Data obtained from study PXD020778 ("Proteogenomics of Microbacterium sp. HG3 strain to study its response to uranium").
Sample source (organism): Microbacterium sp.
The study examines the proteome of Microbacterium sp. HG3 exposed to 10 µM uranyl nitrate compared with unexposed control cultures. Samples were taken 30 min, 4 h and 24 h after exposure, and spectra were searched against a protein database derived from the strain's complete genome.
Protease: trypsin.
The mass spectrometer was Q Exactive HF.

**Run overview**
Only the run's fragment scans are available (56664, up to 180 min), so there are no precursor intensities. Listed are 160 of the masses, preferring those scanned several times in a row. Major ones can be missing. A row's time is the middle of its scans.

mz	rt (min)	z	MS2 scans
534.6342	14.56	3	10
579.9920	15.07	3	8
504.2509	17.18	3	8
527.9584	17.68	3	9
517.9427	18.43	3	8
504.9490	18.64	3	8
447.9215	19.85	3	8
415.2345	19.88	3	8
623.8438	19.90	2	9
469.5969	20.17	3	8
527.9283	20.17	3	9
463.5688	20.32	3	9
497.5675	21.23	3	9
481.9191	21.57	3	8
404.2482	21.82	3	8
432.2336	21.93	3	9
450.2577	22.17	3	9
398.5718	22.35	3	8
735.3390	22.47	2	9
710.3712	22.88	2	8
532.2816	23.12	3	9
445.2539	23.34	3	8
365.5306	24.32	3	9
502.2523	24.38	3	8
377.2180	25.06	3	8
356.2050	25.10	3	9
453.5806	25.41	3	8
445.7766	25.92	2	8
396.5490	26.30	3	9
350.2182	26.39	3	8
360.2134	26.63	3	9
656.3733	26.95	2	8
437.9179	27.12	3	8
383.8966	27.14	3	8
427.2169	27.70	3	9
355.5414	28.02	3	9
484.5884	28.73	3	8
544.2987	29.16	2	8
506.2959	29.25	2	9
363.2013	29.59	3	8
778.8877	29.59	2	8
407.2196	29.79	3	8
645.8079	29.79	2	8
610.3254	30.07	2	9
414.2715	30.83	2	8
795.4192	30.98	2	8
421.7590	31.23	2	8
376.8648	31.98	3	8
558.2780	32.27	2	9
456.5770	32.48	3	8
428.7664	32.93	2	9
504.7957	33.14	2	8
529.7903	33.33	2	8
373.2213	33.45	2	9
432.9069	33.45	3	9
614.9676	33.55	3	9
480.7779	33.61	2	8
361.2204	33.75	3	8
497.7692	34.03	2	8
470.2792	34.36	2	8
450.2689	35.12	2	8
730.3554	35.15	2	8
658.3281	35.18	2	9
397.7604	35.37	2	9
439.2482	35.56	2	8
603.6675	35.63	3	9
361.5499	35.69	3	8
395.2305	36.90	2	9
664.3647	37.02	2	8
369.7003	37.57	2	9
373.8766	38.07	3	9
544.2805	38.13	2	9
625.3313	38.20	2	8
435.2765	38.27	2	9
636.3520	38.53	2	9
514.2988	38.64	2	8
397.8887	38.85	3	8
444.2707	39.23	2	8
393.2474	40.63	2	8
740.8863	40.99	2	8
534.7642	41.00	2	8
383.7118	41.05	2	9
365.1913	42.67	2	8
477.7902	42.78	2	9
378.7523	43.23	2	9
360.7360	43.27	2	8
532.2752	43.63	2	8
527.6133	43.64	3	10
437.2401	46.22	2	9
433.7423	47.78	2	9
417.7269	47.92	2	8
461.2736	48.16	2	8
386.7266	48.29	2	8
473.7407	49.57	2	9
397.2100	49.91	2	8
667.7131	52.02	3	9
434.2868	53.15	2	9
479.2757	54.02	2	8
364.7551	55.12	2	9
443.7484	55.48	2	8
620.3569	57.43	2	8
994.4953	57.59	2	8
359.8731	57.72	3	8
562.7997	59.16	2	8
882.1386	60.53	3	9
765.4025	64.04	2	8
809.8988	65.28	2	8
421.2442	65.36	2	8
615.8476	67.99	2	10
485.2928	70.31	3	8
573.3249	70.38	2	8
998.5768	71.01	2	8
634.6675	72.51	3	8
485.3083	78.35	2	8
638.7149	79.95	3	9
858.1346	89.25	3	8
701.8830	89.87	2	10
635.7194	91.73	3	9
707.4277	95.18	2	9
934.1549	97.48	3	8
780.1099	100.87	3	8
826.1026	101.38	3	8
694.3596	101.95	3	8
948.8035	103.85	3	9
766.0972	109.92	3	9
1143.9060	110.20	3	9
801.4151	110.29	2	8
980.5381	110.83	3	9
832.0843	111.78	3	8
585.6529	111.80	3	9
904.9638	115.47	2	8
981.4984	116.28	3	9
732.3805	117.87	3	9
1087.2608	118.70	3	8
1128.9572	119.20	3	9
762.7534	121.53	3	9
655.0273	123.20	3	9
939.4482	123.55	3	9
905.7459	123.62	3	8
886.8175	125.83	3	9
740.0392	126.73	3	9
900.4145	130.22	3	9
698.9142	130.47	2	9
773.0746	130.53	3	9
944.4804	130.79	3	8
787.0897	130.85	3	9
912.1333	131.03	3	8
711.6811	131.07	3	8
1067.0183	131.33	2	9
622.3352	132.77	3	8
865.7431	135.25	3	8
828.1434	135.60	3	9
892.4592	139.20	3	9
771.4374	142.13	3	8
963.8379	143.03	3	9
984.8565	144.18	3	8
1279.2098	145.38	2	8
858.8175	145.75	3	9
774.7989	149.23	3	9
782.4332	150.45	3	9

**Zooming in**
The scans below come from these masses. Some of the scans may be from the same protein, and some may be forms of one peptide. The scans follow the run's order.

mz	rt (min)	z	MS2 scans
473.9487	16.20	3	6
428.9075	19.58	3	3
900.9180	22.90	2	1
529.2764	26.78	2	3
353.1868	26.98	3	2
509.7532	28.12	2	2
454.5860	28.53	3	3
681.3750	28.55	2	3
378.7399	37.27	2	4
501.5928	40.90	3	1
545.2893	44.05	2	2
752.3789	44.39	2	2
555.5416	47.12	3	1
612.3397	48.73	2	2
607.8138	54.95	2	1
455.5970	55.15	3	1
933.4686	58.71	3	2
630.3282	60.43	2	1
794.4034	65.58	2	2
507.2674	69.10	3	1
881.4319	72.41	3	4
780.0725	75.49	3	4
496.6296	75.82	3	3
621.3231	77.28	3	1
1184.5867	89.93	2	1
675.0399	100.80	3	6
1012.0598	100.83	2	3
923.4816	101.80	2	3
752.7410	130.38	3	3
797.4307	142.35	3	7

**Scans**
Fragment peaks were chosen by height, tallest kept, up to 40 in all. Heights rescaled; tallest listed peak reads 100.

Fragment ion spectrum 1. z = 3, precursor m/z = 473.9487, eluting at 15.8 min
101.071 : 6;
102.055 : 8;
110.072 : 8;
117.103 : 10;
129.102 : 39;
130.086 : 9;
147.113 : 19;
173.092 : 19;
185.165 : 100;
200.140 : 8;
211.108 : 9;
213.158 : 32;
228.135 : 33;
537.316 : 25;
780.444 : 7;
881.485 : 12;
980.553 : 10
Matched peaks: 147.113: y1 +K; 537.316: y5; 780.444: y7 +KD; 881.485: y8 +T; 980.553: y9 +V; 213.158: b2 +VL; 129.102: y1-H2O; 130.086: y1-NH3; 185.165: a2; 200.140: VQ-CO internal; 228.135: VQ internal; 101.071: immonium Q; 110.072: immonium H
Candidates, best first:
- VLVQVTKDPVGHK - 99%

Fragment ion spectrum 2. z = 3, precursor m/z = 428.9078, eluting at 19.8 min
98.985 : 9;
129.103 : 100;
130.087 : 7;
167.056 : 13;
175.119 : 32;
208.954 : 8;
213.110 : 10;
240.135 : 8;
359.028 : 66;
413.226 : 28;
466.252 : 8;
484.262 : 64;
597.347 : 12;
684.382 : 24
Matched peaks: 175.119: y1 +R; 413.226: y3 +TH; 484.262: y4 +A; 597.347: y5 +I; 684.382: y6 +S; 466.252: y4-H2O
Candidates, best first:
- VKEMLSIATHR - 98%

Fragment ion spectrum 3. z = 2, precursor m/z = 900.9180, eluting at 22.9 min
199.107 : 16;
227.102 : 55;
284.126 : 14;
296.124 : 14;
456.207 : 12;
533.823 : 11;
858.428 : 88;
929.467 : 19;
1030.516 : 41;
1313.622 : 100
Matched peaks: 858.428: y8; 929.467: y9 +A; 1030.516: y10 +T; 1313.622: y13 +PGE; 199.107: PE-CO internal; 227.102: PE internal; 284.126: EPG internal; 456.207: PGETA internal
Candidates, best first:
- SSSPEPGETAPAADTEVR - 60%

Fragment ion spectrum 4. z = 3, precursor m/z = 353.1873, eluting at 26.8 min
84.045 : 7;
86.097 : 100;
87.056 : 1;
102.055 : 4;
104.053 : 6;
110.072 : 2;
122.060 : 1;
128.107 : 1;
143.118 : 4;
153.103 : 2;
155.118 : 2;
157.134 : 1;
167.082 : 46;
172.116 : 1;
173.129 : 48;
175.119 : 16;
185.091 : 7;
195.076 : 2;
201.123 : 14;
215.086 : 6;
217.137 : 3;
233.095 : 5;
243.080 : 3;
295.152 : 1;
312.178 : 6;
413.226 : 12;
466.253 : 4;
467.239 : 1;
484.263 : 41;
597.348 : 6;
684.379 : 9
Compared with scan 2, this peptide measures about 227.16 Da lighter. The peaks in common include that scan's y1, y3, y4, y5 and y6.
Matched peaks: 175.119: y1 +R; 312.178: y2 +H; 413.226: y3 +T; 484.263: y4 +A; 597.348: y5 +I; 684.379: y6 +S; 295.152: y2-NH3; 466.253: y4-H2O; 467.239: y4-NH3; 243.080: b2-H2O; 102.055: a1; 233.095: a2; 173.129: LS-CO internal; 201.123: LS internal; 84.045: immonium E-H2O; 86.097: immonium L/I; 104.053: immonium M; 110.072: immonium H
Candidates, best first:
- EMLSIATHR - 99%

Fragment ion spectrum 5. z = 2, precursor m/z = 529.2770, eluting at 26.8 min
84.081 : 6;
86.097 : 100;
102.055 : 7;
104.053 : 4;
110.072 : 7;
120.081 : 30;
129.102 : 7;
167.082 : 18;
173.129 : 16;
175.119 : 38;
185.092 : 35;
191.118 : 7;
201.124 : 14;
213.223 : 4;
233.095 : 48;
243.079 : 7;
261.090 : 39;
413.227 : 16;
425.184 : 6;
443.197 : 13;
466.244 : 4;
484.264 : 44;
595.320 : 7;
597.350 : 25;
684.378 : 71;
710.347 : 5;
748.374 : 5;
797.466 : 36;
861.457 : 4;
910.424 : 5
The same neutral mass as scan 4, in a different charge state and at about the same time. Recurring here: scan 4's y1, y3, y4, y5 and y6.
Matched peaks: 175.119: y1 +R; 413.227: y3 +TH; 484.264: y4 +A; 597.350: y5 +I; 684.378: y6 +S; 797.466: y7 +L; 261.090: b2 +EM; 243.079: b2-H2O; 443.197: b4-H2O; 102.055: a1; 233.095: a2; 173.129: LS-CO internal; 201.124: LS internal; 86.097: immonium L/I; 104.053: immonium M; 110.072: immonium H
Candidates, best first:
- EMLSIATHR - 99%

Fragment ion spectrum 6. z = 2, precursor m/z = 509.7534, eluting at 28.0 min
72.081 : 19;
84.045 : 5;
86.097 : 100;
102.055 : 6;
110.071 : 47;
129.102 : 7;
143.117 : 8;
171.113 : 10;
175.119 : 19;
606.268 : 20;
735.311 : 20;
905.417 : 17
Matched peaks: 175.119: y1 +R; 606.268: y5; 735.311: y6 +E; 905.417: y8 +GL; 171.113: b2 +LG; 143.117: a2; 84.045: immonium E-H2O; 86.097: immonium L/I; 102.055: immonium E
Candidates, best first:
- LGLEAAC(cam)ER - 99%

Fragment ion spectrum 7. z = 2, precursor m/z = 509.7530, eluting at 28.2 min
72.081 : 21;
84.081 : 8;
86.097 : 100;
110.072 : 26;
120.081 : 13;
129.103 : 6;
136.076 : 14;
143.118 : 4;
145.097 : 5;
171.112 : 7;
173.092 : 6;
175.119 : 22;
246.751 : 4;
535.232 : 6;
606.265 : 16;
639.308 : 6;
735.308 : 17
Same precursor as scan 6 and at about the same time. Shared peaks include scan 6's b2, y1, y5 and y6.
Matched peaks: 175.119: y1 +R; 535.232: y4 +AC(cam)E; 606.265: y5 +A; 735.308: y6 +E; 171.112: b2 +LG; 143.118: a2; 86.097: immonium L/I
Candidates, best first:
- LGLEAAC(cam)ER - 99%

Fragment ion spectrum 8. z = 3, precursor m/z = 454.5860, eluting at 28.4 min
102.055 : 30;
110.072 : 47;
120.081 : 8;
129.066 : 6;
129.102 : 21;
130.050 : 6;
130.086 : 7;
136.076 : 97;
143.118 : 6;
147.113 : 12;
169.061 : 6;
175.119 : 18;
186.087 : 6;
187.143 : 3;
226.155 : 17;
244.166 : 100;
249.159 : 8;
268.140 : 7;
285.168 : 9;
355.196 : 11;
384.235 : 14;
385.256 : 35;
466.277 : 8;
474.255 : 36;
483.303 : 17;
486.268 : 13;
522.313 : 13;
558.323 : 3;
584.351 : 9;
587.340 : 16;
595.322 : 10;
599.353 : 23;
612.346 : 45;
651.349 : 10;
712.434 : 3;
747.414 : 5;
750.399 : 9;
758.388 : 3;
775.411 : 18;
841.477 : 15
Matched peaks: 147.113: y1 +K; 244.166: y2 +P; 474.255: y4 +TE; 587.340: y5 +I; 750.399: y6 +Y; 285.168: b2 +QR; 384.235: b3 +V; 483.303: b4 +V; 612.346: b5 +E; 775.411: b6 +Y; 129.102: y1-H2O; 130.086: y1-NH3; 226.155: y2-H2O; 355.196: y3-H2O; 268.140: b2-NH3; 466.277: b4-NH3; 595.322: b5-NH3; 758.388: b6-NH3; 486.268: b8-H2O^2; 584.351: a5; 747.414: a6; 102.055: immonium E; 136.076: immonium Y
Candidates, best first:
- QRVVEYITEPK - 99%
Probably co-isolated: RVTELIEHPLR, 3+, precursor 454.93. Ions: 175.119: y1; 385.256: y3; 522.313: y4; 599.353: b5; 712.434: b6; 841.477: b7

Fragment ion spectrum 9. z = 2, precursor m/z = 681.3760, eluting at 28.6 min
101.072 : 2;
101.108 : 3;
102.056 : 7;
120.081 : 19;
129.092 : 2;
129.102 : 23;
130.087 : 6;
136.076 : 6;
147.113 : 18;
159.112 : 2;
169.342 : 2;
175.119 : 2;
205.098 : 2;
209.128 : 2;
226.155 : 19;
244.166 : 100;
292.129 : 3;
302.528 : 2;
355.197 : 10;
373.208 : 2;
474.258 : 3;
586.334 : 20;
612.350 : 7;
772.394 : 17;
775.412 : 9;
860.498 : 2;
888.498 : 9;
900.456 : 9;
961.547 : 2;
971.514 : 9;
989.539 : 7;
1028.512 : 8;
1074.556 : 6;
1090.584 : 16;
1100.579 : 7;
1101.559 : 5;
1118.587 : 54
The same neutral mass as scan 8, at another charge and at about the same time. Recurring here: scan 8's b5, b6, y1, y2 and y4.
Matched peaks: 147.113: y1 +K; 244.166: y2 +P; 373.208: y3 +E; 474.258: y4 +T; 612.350: b5; 775.412: b6 +Y; 888.498: b7 +I; 989.539: b8 +T; 1118.587: b9 +E; 129.102: y1-H2O; 130.087: y1-NH3; 226.155: y2-H2O; 355.197: y3-H2O; 1100.579: b9-H2O; 1101.559: b9-NH3; 101.072: a1; 860.498: a7; 961.547: a8; 101.108: immonium K; 102.056: immonium E; 136.076: immonium Y
Candidates, best first:
- QRVVEYITEPK - 99%
Probably co-isolated: VSFGAQGEPAATAR, 2+, precursor 681.34. Ions: 175.119: y1; 586.334: y6; 772.394: y8; 900.456: y9; 1028.512: y11

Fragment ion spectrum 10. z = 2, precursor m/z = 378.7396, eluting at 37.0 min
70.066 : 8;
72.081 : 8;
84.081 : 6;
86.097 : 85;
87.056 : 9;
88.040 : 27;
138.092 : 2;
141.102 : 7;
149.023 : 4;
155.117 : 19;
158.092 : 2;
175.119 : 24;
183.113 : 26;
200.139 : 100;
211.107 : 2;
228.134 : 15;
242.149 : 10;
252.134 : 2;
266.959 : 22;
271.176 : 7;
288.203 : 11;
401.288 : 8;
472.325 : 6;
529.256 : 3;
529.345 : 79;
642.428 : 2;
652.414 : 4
Matched peaks: 175.119: y1 +R; 288.203: y2 +I; 401.288: y3 +I; 472.325: y4 +A; 529.345: y5 +G; 642.428: y6 +L; 228.134: b2 +NL; 158.092: y1-NH3; 271.176: y2-NH3; 211.107: b2-NH3; 87.056: a1; 200.139: a2; 242.149: LGA internal; 86.097: immonium L/I
Candidates, best first:
- NLGAIIR - 99%

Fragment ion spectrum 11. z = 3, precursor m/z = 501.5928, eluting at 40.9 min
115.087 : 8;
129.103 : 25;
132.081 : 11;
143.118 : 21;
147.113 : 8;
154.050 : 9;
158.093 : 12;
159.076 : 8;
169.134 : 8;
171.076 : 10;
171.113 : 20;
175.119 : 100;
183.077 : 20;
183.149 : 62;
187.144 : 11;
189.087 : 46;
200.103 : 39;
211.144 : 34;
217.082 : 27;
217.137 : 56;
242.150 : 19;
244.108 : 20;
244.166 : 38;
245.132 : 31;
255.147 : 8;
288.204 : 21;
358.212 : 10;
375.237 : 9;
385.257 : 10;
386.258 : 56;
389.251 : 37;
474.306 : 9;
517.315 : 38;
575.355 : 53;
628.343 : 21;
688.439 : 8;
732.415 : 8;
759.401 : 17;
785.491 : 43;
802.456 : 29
Matched peaks: 175.119: y1 +R; 288.204: y2 +I; 389.251: y3 +T; 517.315: y4 +Q; 245.132: b2 +ML; 358.212: b3 +I; 158.093: y1-NH3; 628.343: y5-NH3; 217.137: a2
Candidates, best first:
- MLIQGEDAQQTIR - 99%
Probably co-isolated: SEPLTVSIR, 2+, precursor 501.28. Ions: 217.082: b2; 375.237: y3; 474.306: y4; 575.355: y5; 688.439: y6; 785.491: y7

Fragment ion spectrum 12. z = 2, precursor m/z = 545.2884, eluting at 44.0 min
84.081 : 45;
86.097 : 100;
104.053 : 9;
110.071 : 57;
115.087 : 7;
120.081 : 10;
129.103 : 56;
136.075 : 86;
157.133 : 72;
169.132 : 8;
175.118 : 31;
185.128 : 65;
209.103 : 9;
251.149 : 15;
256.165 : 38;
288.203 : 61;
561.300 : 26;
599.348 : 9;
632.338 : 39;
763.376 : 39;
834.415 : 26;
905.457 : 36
Matched peaks: 175.118: y1 +R; 288.203: y2 +L; 561.300: y5 +ASD; 632.338: y6 +A; 763.376: y7 +M; 834.415: y8 +A; 905.457: y9 +A; 185.128: b2 +AL; 256.165: b3 +A; 157.133: a2; 86.097: immonium L/I; 104.053: immonium M
Candidates, best first:
- ALAAMAASDLR - 99%

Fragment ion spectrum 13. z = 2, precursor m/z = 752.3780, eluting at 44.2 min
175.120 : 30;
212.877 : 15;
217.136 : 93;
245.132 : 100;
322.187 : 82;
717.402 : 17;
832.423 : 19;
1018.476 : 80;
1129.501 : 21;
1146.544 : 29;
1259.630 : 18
Matched peaks: 175.120: y1 +R; 717.402: y6; 832.423: y7 +D; 1018.476: y9 +GE; 1146.544: y10 +Q; 1259.630: y11 +I; 245.132: b2 +ML; 217.136: a2
Candidates, best first:
- MLIQGEDAQ(deam)QTIR - 50%
- MLIQGEDAQQ(deam)TIR - 45%

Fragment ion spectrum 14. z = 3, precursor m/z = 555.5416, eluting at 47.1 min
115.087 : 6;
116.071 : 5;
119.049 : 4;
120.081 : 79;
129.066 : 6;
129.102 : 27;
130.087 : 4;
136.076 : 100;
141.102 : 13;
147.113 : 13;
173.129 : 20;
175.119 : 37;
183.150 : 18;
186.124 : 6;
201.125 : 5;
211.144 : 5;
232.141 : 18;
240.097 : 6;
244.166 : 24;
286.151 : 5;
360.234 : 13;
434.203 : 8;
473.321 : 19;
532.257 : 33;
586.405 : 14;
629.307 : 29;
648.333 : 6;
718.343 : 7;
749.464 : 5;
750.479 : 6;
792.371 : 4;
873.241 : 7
Matched peaks: no ion series assigned
Candidates, best first: none found

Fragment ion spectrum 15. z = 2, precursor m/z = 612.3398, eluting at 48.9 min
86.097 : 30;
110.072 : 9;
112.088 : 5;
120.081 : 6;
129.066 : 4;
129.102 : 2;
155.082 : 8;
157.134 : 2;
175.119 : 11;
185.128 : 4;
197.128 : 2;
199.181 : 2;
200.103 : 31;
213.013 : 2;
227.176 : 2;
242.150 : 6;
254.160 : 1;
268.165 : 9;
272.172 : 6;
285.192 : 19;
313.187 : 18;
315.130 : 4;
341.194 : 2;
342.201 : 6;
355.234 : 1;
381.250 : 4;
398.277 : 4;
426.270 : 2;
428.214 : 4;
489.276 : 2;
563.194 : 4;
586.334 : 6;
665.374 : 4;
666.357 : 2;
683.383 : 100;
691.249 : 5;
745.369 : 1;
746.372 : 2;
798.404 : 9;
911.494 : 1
Matched peaks: 175.119: y1 +R; 489.276: y5; 586.334: y6 +P; 683.383: y7 +P; 798.404: y8 +D; 911.494: y9 +L; 129.066: b2 +AG; 200.103: b3 +A; 313.187: b4 +L; 426.270: b5 +L; 665.374: y7-H2O; 666.357: y7-NH3; 285.192: a4; 398.277: a5; 155.082: PG internal; 157.134: AL-CO internal; 185.128: AL internal; 199.181: LL-CO internal; 227.176: LL internal; 242.150: GAL internal; 342.201: LLD internal; 355.234: GALL internal; 86.097: immonium L/I; 112.088: immonium R-NH3
Candidates, best first:
- AGALLDPPGVTGR - 99%

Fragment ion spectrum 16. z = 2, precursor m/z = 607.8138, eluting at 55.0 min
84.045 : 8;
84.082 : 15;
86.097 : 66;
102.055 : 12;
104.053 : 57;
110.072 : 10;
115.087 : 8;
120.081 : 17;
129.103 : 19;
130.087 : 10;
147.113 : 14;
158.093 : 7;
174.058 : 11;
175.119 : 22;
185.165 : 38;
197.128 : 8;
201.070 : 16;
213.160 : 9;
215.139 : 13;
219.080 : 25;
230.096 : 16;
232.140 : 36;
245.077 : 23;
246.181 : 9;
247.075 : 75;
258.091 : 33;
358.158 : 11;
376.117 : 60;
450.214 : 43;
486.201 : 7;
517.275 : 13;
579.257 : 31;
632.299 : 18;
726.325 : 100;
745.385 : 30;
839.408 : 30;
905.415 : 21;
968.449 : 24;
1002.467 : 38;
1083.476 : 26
Matched peaks: 175.119: y1 +R; 232.140: y2 +G; 517.275: y5 +VAD; 632.299: y6 +D; 745.385: y7 +L; 905.415: y8 +C(cam); 1002.467: y9 +P; 213.160: b2 +VI; 158.093: y1-NH3; 185.165: a2; 486.201: PC(cam)LD internal; 86.097: immonium L/I
Candidates, best first:
- VIPC(cam)LDVADGR - 99%
Probably co-isolated: MDEIFEGSMR, 2+, precursor 607.76. Ions: 247.075: b2; 376.117: b3; 450.214: y4; 579.257: y5; 726.325: y6; 839.408: y7; 968.449: y8; 1083.476: y9

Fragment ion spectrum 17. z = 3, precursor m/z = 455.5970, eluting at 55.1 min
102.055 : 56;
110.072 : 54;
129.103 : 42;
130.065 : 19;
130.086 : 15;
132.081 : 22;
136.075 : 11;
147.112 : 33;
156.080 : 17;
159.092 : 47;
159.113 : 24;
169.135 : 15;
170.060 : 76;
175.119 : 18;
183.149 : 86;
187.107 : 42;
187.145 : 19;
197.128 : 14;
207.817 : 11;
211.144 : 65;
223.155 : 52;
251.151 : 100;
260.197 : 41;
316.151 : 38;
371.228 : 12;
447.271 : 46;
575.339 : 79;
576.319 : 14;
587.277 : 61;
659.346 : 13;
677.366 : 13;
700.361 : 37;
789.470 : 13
Matched peaks: 147.112: y1 +K; 260.197: y2 +L; 575.339: y5 +SVE; 789.470: y7 +TI; 251.151: b2 +HL; 447.271: b4 +PV; 576.319: b5 +E; 677.366: b6 +T; 129.103: y1-H2O; 130.086: y1-NH3; 371.228: y3-H2O; 659.346: b6-H2O; 223.155: a2; 159.113: SV-CO internal; 169.135: PV-CO internal; 183.149: LP-CO internal; 187.107: SV internal; 197.128: PV internal; 211.144: LP internal; 316.151: SVE internal; 102.055: immonium E; 110.072: immonium H
Candidates, best first:
- HLPVETISVELK - 99%

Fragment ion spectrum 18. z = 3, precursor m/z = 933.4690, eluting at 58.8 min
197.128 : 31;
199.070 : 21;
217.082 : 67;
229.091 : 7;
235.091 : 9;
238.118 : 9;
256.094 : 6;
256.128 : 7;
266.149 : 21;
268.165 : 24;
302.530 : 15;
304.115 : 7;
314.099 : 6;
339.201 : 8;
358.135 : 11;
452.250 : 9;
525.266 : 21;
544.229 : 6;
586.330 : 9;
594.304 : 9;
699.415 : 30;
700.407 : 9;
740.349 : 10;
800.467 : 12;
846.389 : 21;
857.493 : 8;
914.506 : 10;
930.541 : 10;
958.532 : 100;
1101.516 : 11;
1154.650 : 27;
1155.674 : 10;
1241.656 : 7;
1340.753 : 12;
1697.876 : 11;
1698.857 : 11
Matched peaks: 235.091: y2 +ES; 846.389: y9; 1101.516: y12 +PSA; 586.330: b6; 699.415: b7 +L; 800.467: b8 +T; 857.493: b9 +G; 958.532: b10 +T; 1154.650: b12 +PV; 1340.753: b14 +SV; 1697.876: b17 +NNE; 217.082: y2-H2O; 304.115: y3-H2O; 930.541: a10; 197.128: PV internal; 229.091: NN internal; 238.118: GTP-H2O internal; 256.128: GTP internal; 268.165: APV internal; 339.201: APVA internal; 358.135: NNE internal; 452.250: PSAPV internal; 525.266: PVAAAD internal
Candidates, best first:
- RVSTAALTGTPVSVNNEPSAPVAAADSES - 90%

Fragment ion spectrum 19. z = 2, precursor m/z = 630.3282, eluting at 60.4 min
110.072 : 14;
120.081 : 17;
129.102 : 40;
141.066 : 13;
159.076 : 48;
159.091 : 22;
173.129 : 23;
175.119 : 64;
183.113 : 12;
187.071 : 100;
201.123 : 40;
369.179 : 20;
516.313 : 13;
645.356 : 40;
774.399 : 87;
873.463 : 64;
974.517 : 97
Matched peaks: 175.119: y1 +R; 516.313: y4 +LVE; 645.356: y5 +E; 774.399: y6 +E; 873.463: y7 +V; 974.517: y8 +T; 187.071: b2 +GE; 369.179: b4-H2O; 159.076: a2; 173.129: VT-CO internal; 183.113: VT-H2O internal; 201.123: VT internal
Candidates, best first:
- GEVTVEELVER - 99%

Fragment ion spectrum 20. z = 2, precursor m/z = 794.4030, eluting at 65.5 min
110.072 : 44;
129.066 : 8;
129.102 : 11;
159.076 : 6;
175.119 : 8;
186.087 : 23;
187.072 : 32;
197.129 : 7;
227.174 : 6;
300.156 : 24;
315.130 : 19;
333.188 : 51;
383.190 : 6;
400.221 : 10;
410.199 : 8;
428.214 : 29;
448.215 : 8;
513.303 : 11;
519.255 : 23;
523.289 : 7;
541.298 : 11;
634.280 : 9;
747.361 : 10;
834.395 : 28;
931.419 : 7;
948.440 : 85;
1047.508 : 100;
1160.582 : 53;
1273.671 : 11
Matched peaks: 175.119: y1 +R; 333.188: y3 +GT; 448.215: y4 +D; 519.255: y5 +A; 634.280: y6 +D; 747.361: y7 +I; 834.395: y8 +S; 948.440: y9 +N; 1047.508: y10 +V; 1160.582: y11 +L; 1273.671: y12 +L; 129.066: b2 +GA; 186.087: b3 +G; 315.130: b4 +E; 428.214: b5 +L; 541.298: b6 +L; 931.419: y9-NH3; 523.289: b6-H2O; 400.221: a5; 513.303: a6; 159.076: GT internal; 187.072: GE internal; 227.174: LL internal; 300.156: GEL internal
Candidates, best first:
- GAGELLVNSIDADGTR - 99%

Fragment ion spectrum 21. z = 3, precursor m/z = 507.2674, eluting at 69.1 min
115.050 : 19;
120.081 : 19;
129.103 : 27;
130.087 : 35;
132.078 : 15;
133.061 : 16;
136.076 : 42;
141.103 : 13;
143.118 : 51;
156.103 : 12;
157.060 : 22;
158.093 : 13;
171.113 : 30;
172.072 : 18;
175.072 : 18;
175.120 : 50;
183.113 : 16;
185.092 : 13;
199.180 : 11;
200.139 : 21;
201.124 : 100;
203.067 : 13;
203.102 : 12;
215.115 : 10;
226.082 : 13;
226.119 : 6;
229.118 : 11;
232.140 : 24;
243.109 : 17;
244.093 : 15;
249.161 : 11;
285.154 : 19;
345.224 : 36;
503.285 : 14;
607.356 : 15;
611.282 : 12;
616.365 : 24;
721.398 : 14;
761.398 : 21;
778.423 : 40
Matched peaks: 175.120: y1 +R; 232.140: y2 +G; 345.224: y3 +L; 607.356: y5 +VY; 721.398: y6 +N; 778.423: y7 +G; 243.109: b2 +NQ; 158.093: y1-NH3; 761.398: y7-NH3; 226.082: b2-NH3; 611.282: b6-H2O; 215.115: a2; 285.154: IGN internal; 136.076: immonium Y
Candidates, best first:
- NQDASLIGNVYLGR - 99%

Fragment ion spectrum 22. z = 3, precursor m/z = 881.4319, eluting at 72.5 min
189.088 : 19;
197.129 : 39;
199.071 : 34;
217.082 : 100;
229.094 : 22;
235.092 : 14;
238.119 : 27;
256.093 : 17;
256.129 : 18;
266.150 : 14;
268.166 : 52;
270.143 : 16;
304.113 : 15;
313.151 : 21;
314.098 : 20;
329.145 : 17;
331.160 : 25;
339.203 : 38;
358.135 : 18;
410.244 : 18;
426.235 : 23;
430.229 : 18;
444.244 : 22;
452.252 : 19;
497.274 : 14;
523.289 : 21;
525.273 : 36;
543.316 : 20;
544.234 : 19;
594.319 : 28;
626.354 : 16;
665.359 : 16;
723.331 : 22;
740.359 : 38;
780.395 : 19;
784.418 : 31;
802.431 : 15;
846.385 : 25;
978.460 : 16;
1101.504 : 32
Relative to scan 18, this peptide measures about 156.11 Da lighter. Recurring here: scan 18's y2, y9 and y12. Shifted by that mass: scan 18's b6 to 430.229 (b5 here), b7 to 543.316 (b6 here), b10 to 802.431 (b9 here).
Matched peaks: 235.092: y2 +ES; 846.385: y9; 1101.504: y12 +PSA; 430.229: b5; 543.316: b6 +L; 802.431: b9 +TGT; 217.082: y2-H2O; 304.113: y3-H2O; 270.143: b3-H2O; 626.354: b7-H2O; 784.418: b9-H2O; 238.119: GTP-H2O internal; 256.129: GTP internal; 268.166: APV internal; 329.145: AAAD internal; 331.160: STAA internal; 339.203: APVA internal; 358.135: NNE internal; 452.252: PSAPV internal; 497.274: PVSVN internal; 523.289: PSAPVA internal
Candidates, best first:
- VSTAALTGTPVSVNNEPSAPVAAADSES - 60%

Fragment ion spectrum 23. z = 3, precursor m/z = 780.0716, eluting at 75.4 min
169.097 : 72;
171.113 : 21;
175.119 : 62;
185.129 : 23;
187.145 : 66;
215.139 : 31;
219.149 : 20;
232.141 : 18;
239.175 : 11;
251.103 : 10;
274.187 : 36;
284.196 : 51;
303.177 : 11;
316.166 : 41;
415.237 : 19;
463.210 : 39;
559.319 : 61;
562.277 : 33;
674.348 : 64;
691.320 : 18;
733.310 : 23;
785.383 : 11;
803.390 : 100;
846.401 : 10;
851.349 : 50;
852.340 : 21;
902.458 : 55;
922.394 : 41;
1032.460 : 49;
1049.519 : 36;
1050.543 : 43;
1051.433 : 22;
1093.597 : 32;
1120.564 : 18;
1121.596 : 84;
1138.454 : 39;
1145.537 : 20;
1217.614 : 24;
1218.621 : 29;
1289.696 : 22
Matched peaks: 175.119: y1 +R; 232.141: y2 +G; 303.177: y3 +A; 463.210: y4 +C(cam); 562.277: y5 +V; 691.320: y6 +E; 851.349: y7 +C(cam); 922.394: y8 +A; 1051.433: y9 +E; 1138.454: y10 +S; 284.196: LGL internal
Candidates, best first:
- KKLGLGLLETFSEAC(cam)EVC(cam)AGR - 99%

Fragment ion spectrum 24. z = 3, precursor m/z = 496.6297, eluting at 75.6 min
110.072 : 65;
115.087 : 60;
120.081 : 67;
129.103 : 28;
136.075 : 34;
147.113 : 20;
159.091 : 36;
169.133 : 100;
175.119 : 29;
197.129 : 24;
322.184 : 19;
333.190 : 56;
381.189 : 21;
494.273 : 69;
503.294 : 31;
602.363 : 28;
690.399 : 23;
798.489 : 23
Matched peaks: 147.113: y1 +K; 333.190: y2 +W; 503.294: y4 +GL; 602.363: y5 +V; 798.489: y7 +PV; 381.189: b4; 494.273: b5 +L; 690.399: b7 +PV; 129.103: y1-H2O; 169.133: PV-CO internal; 197.129: PV internal; 110.072: immonium H; 159.091: immonium W
Candidates, best first:
- ATAHLPVPVVGLWK - 99%

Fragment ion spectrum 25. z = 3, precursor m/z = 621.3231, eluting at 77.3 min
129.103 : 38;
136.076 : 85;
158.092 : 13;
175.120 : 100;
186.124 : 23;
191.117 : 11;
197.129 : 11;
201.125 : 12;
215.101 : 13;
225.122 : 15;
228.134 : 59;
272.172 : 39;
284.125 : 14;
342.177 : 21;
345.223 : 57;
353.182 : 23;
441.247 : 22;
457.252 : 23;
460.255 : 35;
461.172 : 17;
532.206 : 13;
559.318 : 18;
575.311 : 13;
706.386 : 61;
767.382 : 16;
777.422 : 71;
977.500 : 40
Matched peaks: 175.120: y1 +R; 345.223: y3 +IG; 460.255: y4 +D; 559.318: y5 +V; 706.386: y6 +F; 777.422: y7 +A; 977.500: y9 +EA; 228.134: b2 +VQ; 342.177: b3 +N; 441.247: b4 +V; 158.092: y1-NH3; 215.101: VD internal; 461.172: PSM(ox)E internal; 532.206: PSM(ox)EA internal
Candidates, best first:
- VQNVLPSM(ox)EAAFVDIGR - 99%

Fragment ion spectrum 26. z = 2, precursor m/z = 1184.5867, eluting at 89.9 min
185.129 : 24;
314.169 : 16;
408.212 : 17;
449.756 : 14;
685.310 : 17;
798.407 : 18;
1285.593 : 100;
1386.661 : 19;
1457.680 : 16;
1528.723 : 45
Matched peaks: 408.212: y4; 685.310: y6 +NY; 798.407: y7 +L; 1285.593: y12; 1386.661: y13 +T; 1457.680: y14 +A; 1528.723: y15 +A; 185.129: b2 +AL; 314.169: b3 +E
Candidates, best first:
- ALEIGDQLAATPEGGFLNYSSSK - 90%

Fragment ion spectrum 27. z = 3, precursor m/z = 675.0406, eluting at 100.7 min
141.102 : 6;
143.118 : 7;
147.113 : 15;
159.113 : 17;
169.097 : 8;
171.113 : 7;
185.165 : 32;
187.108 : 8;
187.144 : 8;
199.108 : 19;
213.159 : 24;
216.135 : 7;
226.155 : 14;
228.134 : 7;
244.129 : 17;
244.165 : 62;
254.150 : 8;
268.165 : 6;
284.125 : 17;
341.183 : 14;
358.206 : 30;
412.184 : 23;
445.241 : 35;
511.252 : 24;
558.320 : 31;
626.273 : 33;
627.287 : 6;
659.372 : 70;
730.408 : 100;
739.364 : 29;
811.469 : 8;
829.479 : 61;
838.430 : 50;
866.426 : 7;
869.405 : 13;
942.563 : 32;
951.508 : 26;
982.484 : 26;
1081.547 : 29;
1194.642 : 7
Matched peaks: 147.113: y1 +K; 244.165: y2 +P; 358.206: y3 +N; 445.241: y4 +S; 558.320: y5 +I; 659.372: y6 +T; 730.408: y7 +A; 829.479: y8 +V; 942.563: y9 +I; 244.129: b3 +SGV; 341.183: b4 +P; 869.405: b9; 982.484: b10 +L; 1081.547: b11 +V; 1194.642: b12 +I; 226.155: y2-H2O; 811.469: y8-H2O; 216.135: a3; 141.102: PA-CO internal; 143.118: VA-CO internal; 169.097: PA internal; 171.113: VA internal; 185.165: LV-CO internal; 213.159: LV internal; 228.134: QV internal; 254.150: GVP internal; 268.165: VPA internal; 284.125: PAD internal; 412.184: PADQ internal; 511.252: PADQV internal
Candidates, best first:
- SGVPADQVDLVIVATISNPK - 98%

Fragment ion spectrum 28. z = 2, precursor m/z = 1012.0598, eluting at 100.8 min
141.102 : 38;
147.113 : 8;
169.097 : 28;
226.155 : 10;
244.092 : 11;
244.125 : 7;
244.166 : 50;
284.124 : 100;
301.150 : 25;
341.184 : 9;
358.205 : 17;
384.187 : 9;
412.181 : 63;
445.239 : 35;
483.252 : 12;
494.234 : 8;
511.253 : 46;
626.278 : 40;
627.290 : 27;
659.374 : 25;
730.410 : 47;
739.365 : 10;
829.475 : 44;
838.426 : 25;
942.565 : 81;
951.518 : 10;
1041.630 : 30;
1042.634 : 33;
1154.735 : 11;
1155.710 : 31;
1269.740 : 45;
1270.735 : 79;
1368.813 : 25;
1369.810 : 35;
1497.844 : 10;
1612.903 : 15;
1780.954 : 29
The same neutral mass as scan 27, in a different charge state and at about the same time. Recurring here: scan 27's y1, y2, y3, y4, y6, y7, y8 and y9.
Matched peaks: 147.113: y1 +K; 244.166: y2 +P; 358.205: y3 +N; 445.239: y4 +S; 659.374: y6 +TI; 730.410: y7 +A; 829.475: y8 +V; 942.565: y9 +I; 1041.630: y10 +V; 1269.740: y12 +DL; 1368.813: y13 +V; 244.125: b3 +SGV; 341.184: b4 +P; 226.155: y2-H2O; 284.124: PAD internal; 412.181: PADQ internal; 511.253: PADQV internal; 626.278: PADQVD internal; 1042.634: y10 M+1; 1369.810: y13 M+1
Candidates, best first:
- SGVPADQVDLVIVATISNPK - 99%

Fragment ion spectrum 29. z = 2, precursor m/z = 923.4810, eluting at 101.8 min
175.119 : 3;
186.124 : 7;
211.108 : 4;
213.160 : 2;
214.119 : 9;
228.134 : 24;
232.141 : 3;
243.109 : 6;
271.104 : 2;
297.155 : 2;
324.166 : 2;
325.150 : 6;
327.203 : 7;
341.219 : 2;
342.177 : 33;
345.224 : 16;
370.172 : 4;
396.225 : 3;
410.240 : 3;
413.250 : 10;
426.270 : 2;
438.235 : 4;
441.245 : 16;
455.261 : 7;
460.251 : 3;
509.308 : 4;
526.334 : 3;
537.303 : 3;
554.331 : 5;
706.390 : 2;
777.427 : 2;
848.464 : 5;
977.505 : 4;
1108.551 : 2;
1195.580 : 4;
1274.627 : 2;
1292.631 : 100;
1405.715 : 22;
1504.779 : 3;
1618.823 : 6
Against scan 25, the neutral mass is about 16.00 Da lighter. Shared peaks include that scan's b3, b4, y1, y3, y4, y6, y7 and y9.
Matched peaks: 175.119: y1 +R; 232.141: y2 +G; 345.224: y3 +I; 460.251: y4 +D; 706.390: y6 +FV; 777.427: y7 +A; 848.464: y8 +A; 977.505: y9 +E; 1108.551: y10 +M; 1195.580: y11 +S; 1292.631: y12 +P; 1405.715: y13 +L; 1504.779: y14 +V; 1618.823: y15 +N; 228.134: b2 +VQ; 342.177: b3 +N; 441.245: b4 +V; 554.331: b5 +L; 1274.627: y12-H2O; 211.108: b2-NH3; 324.166: b3-H2O; 325.150: b3-NH3; 537.303: b5-NH3; 413.250: a4; 526.334: a5; 186.124: NV-CO internal; 213.160: VL internal; 214.119: NV internal; 243.109: QN internal; 327.203: NVL internal; 455.261: QNVL internal
Candidates, best first:
- VQNVLPSMEAAFVDIGR - 99%

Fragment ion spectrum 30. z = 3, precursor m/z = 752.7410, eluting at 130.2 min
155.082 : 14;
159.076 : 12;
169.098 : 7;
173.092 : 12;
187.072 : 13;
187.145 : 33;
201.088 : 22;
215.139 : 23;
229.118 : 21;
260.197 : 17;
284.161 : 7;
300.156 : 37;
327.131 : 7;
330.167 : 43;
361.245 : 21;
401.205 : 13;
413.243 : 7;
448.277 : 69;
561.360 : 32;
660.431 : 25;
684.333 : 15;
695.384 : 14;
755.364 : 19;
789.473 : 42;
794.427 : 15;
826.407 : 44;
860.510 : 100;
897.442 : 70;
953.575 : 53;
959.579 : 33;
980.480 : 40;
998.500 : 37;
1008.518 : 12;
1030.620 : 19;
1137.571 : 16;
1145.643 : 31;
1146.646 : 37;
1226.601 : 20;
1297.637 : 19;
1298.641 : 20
Matched peaks: 260.197: y2 +LK; 361.245: y3 +T; 448.277: y4 +S; 561.360: y5 +L; 660.431: y6 +V; 789.473: y7 +E; 860.510: y8 +A; 959.579: y9 +V; 1030.620: y10 +A; 1145.643: y11 +D; 684.333: b6; 755.364: b7 +A; 826.407: b8 +A; 897.442: b9 +A; 998.500: b10 +T; 1226.601: b12 +LD; 1297.637: b13 +A; 980.480: b10-H2O; 155.082: AT-H2O internal; 159.076: DA-CO internal; 173.092: AT internal; 187.072: DA internal; 187.145: TL-CO internal; 201.088: AE internal; 215.139: TL internal; 229.118: DI internal; 300.156: LDA internal; 330.167: TLD internal; 401.205: ATLD internal; 413.243: AEVL internal; 1146.646: y11 M+1; 1298.641: b13 M+1
Candidates, best first:
- SDIRPDAAATLDAVAEVLSTLK - 99%

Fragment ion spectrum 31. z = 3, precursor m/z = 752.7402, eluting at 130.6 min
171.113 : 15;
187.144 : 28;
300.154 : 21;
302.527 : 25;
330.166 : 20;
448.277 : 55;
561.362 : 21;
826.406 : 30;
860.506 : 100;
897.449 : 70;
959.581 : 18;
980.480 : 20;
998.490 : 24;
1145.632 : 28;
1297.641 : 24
Same precursor as scan 30 and at about the same time. Shared peaks include that scan's b9, b10, b13, y4, y5, y8, y9 and y11.
Matched peaks: 448.277: y4; 561.362: y5 +L; 860.506: y8 +AEV; 959.581: y9 +V; 1145.632: y11 +DA; 826.406: b8; 897.449: b9 +A; 998.490: b10 +T; 1297.641: b13 +LDA; 980.480: b10-H2O; 171.113: AV internal; 300.154: LDA internal; 330.166: TLD internal
Candidates, best first:
- SDIRPDAAATLDAVAEVLSTLK - 90%

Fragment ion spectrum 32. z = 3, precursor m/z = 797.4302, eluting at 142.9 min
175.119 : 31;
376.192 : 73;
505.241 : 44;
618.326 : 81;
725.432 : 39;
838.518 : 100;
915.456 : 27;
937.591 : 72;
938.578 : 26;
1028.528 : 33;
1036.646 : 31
Matched peaks: 175.119: y1 +R; 376.192: y3 +SN; 505.241: y4 +E; 618.326: y5 +L; 725.432: b7; 838.518: b8 +I; 937.591: b9 +V; 1036.646: b10 +V; 915.456: y8-CH4SO
Candidates, best first:
- LRDIGGIIVVDFIDM(ox)VLESNR - 90%

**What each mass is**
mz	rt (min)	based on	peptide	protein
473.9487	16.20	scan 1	VLVQVTKDPVGHK	Ribonuclease E (A0A4Y4B779)
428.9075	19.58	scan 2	VKEMLSIATHR	rlmB
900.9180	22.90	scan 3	SSSPEPGETAPAADTEVR (uncertain)	-
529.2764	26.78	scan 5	EMLSIATHR	rlmB
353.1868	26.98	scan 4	EMLSIATHR	rlmB
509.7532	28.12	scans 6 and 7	LGLEAAC(cam)ER	-
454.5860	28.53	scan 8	QRVVEYITEPK	Ribonuclease E (A0A4Y4B779)
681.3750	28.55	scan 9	QRVVEYITEPK	Ribonuclease E (A0A4Y4B779)
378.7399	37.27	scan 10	NLGAIIR	rlmB
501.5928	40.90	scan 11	MLIQGEDAQQTIR	Ribonuclease E (A0A4Y4B779)
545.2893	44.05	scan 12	ALAAMAASDLR	-
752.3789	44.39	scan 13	MLIQGEDAQ(deam)QTIR (site uncertain)	Ribonuclease E (A0A4Y4B779)
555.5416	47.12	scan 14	unknown	-
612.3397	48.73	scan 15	AGALLDPPGVTGR	-
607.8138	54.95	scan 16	VIPC(cam)LDVADGR	hisF
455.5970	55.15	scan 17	HLPVETISVELK	Sphingosine kinase (A0A4Y4B5I1)
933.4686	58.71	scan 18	RVSTAALTGTPVSVNNEPSAPVAAADSES	Ribonuclease E (A0A4Y4B779)
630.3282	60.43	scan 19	GEVTVEELVER	-
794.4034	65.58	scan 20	GAGELLVNSIDADGTR	hisF
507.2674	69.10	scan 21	NQDASLIGNVYLGR	Ribonuclease E (A0A4Y4B779)
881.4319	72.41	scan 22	VSTAALTGTPVSVNNEPSAPVAAADSES (uncertain)	Ribonuclease E (A0A4Y4B779), if the peptide is right
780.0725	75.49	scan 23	KKLGLGLLETFSEAC(cam)EVC(cam)AGR	Ribonuclease E (A0A4Y4B779)
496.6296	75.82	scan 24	ATAHLPVPVVGLWK	N-acetylmannosamine-6-phosphate 2-epimerase (A0ACD4B5P9)
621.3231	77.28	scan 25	VQNVLPSM(ox)EAAFVDIGR	Ribonuclease E (A0A4Y4B779)
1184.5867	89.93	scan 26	ALEIGDQLAATPEGGFLNYSSSK	-
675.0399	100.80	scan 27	SGVPADQVDLVIVATISNPK	-
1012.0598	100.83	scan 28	SGVPADQVDLVIVATISNPK	-
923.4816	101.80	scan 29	VQNVLPSMEAAFVDIGR	Ribonuclease E (A0A4Y4B779)
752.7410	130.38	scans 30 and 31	SDIRPDAAATLDAVAEVLSTLK	-
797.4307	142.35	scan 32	LRDIGGIIVVDFIDM(ox)VLESNR	Ribonuclease E (A0A4Y4B779)

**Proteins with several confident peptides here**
- Scans 1, 8, 9, 11, 13, 18, 21, 23, 25, 29 and 32: 8 peptides of Ribonuclease E (MLI01_09690, A0A4Y4B779, Microbacterium maritypicum). These scans cover residues 244-254, 325-355, 390-402, 517-529, 624-644, 678-698 and 843-871 of its 871 residues. Scan 22 may belong here too.
- Scans 2, 4, 5 and 10: 3 peptides of 23S rRNA (Guanosine(2251)-2'-O)-methyltransferase RlmB (rlmB, A0ACD4B478, Microbacterium maritypicum). These scans cover residues 123-133 and 197-203 of its 337 residues.
- Scans 16 and 20: 2 peptides of Imidazole glycerol phosphate synthase subunit HisF (hisF, A0ACD4BB62, Microbacterium maritypicum). These scans cover residues 7-17 and 168-183 of its 253 residues.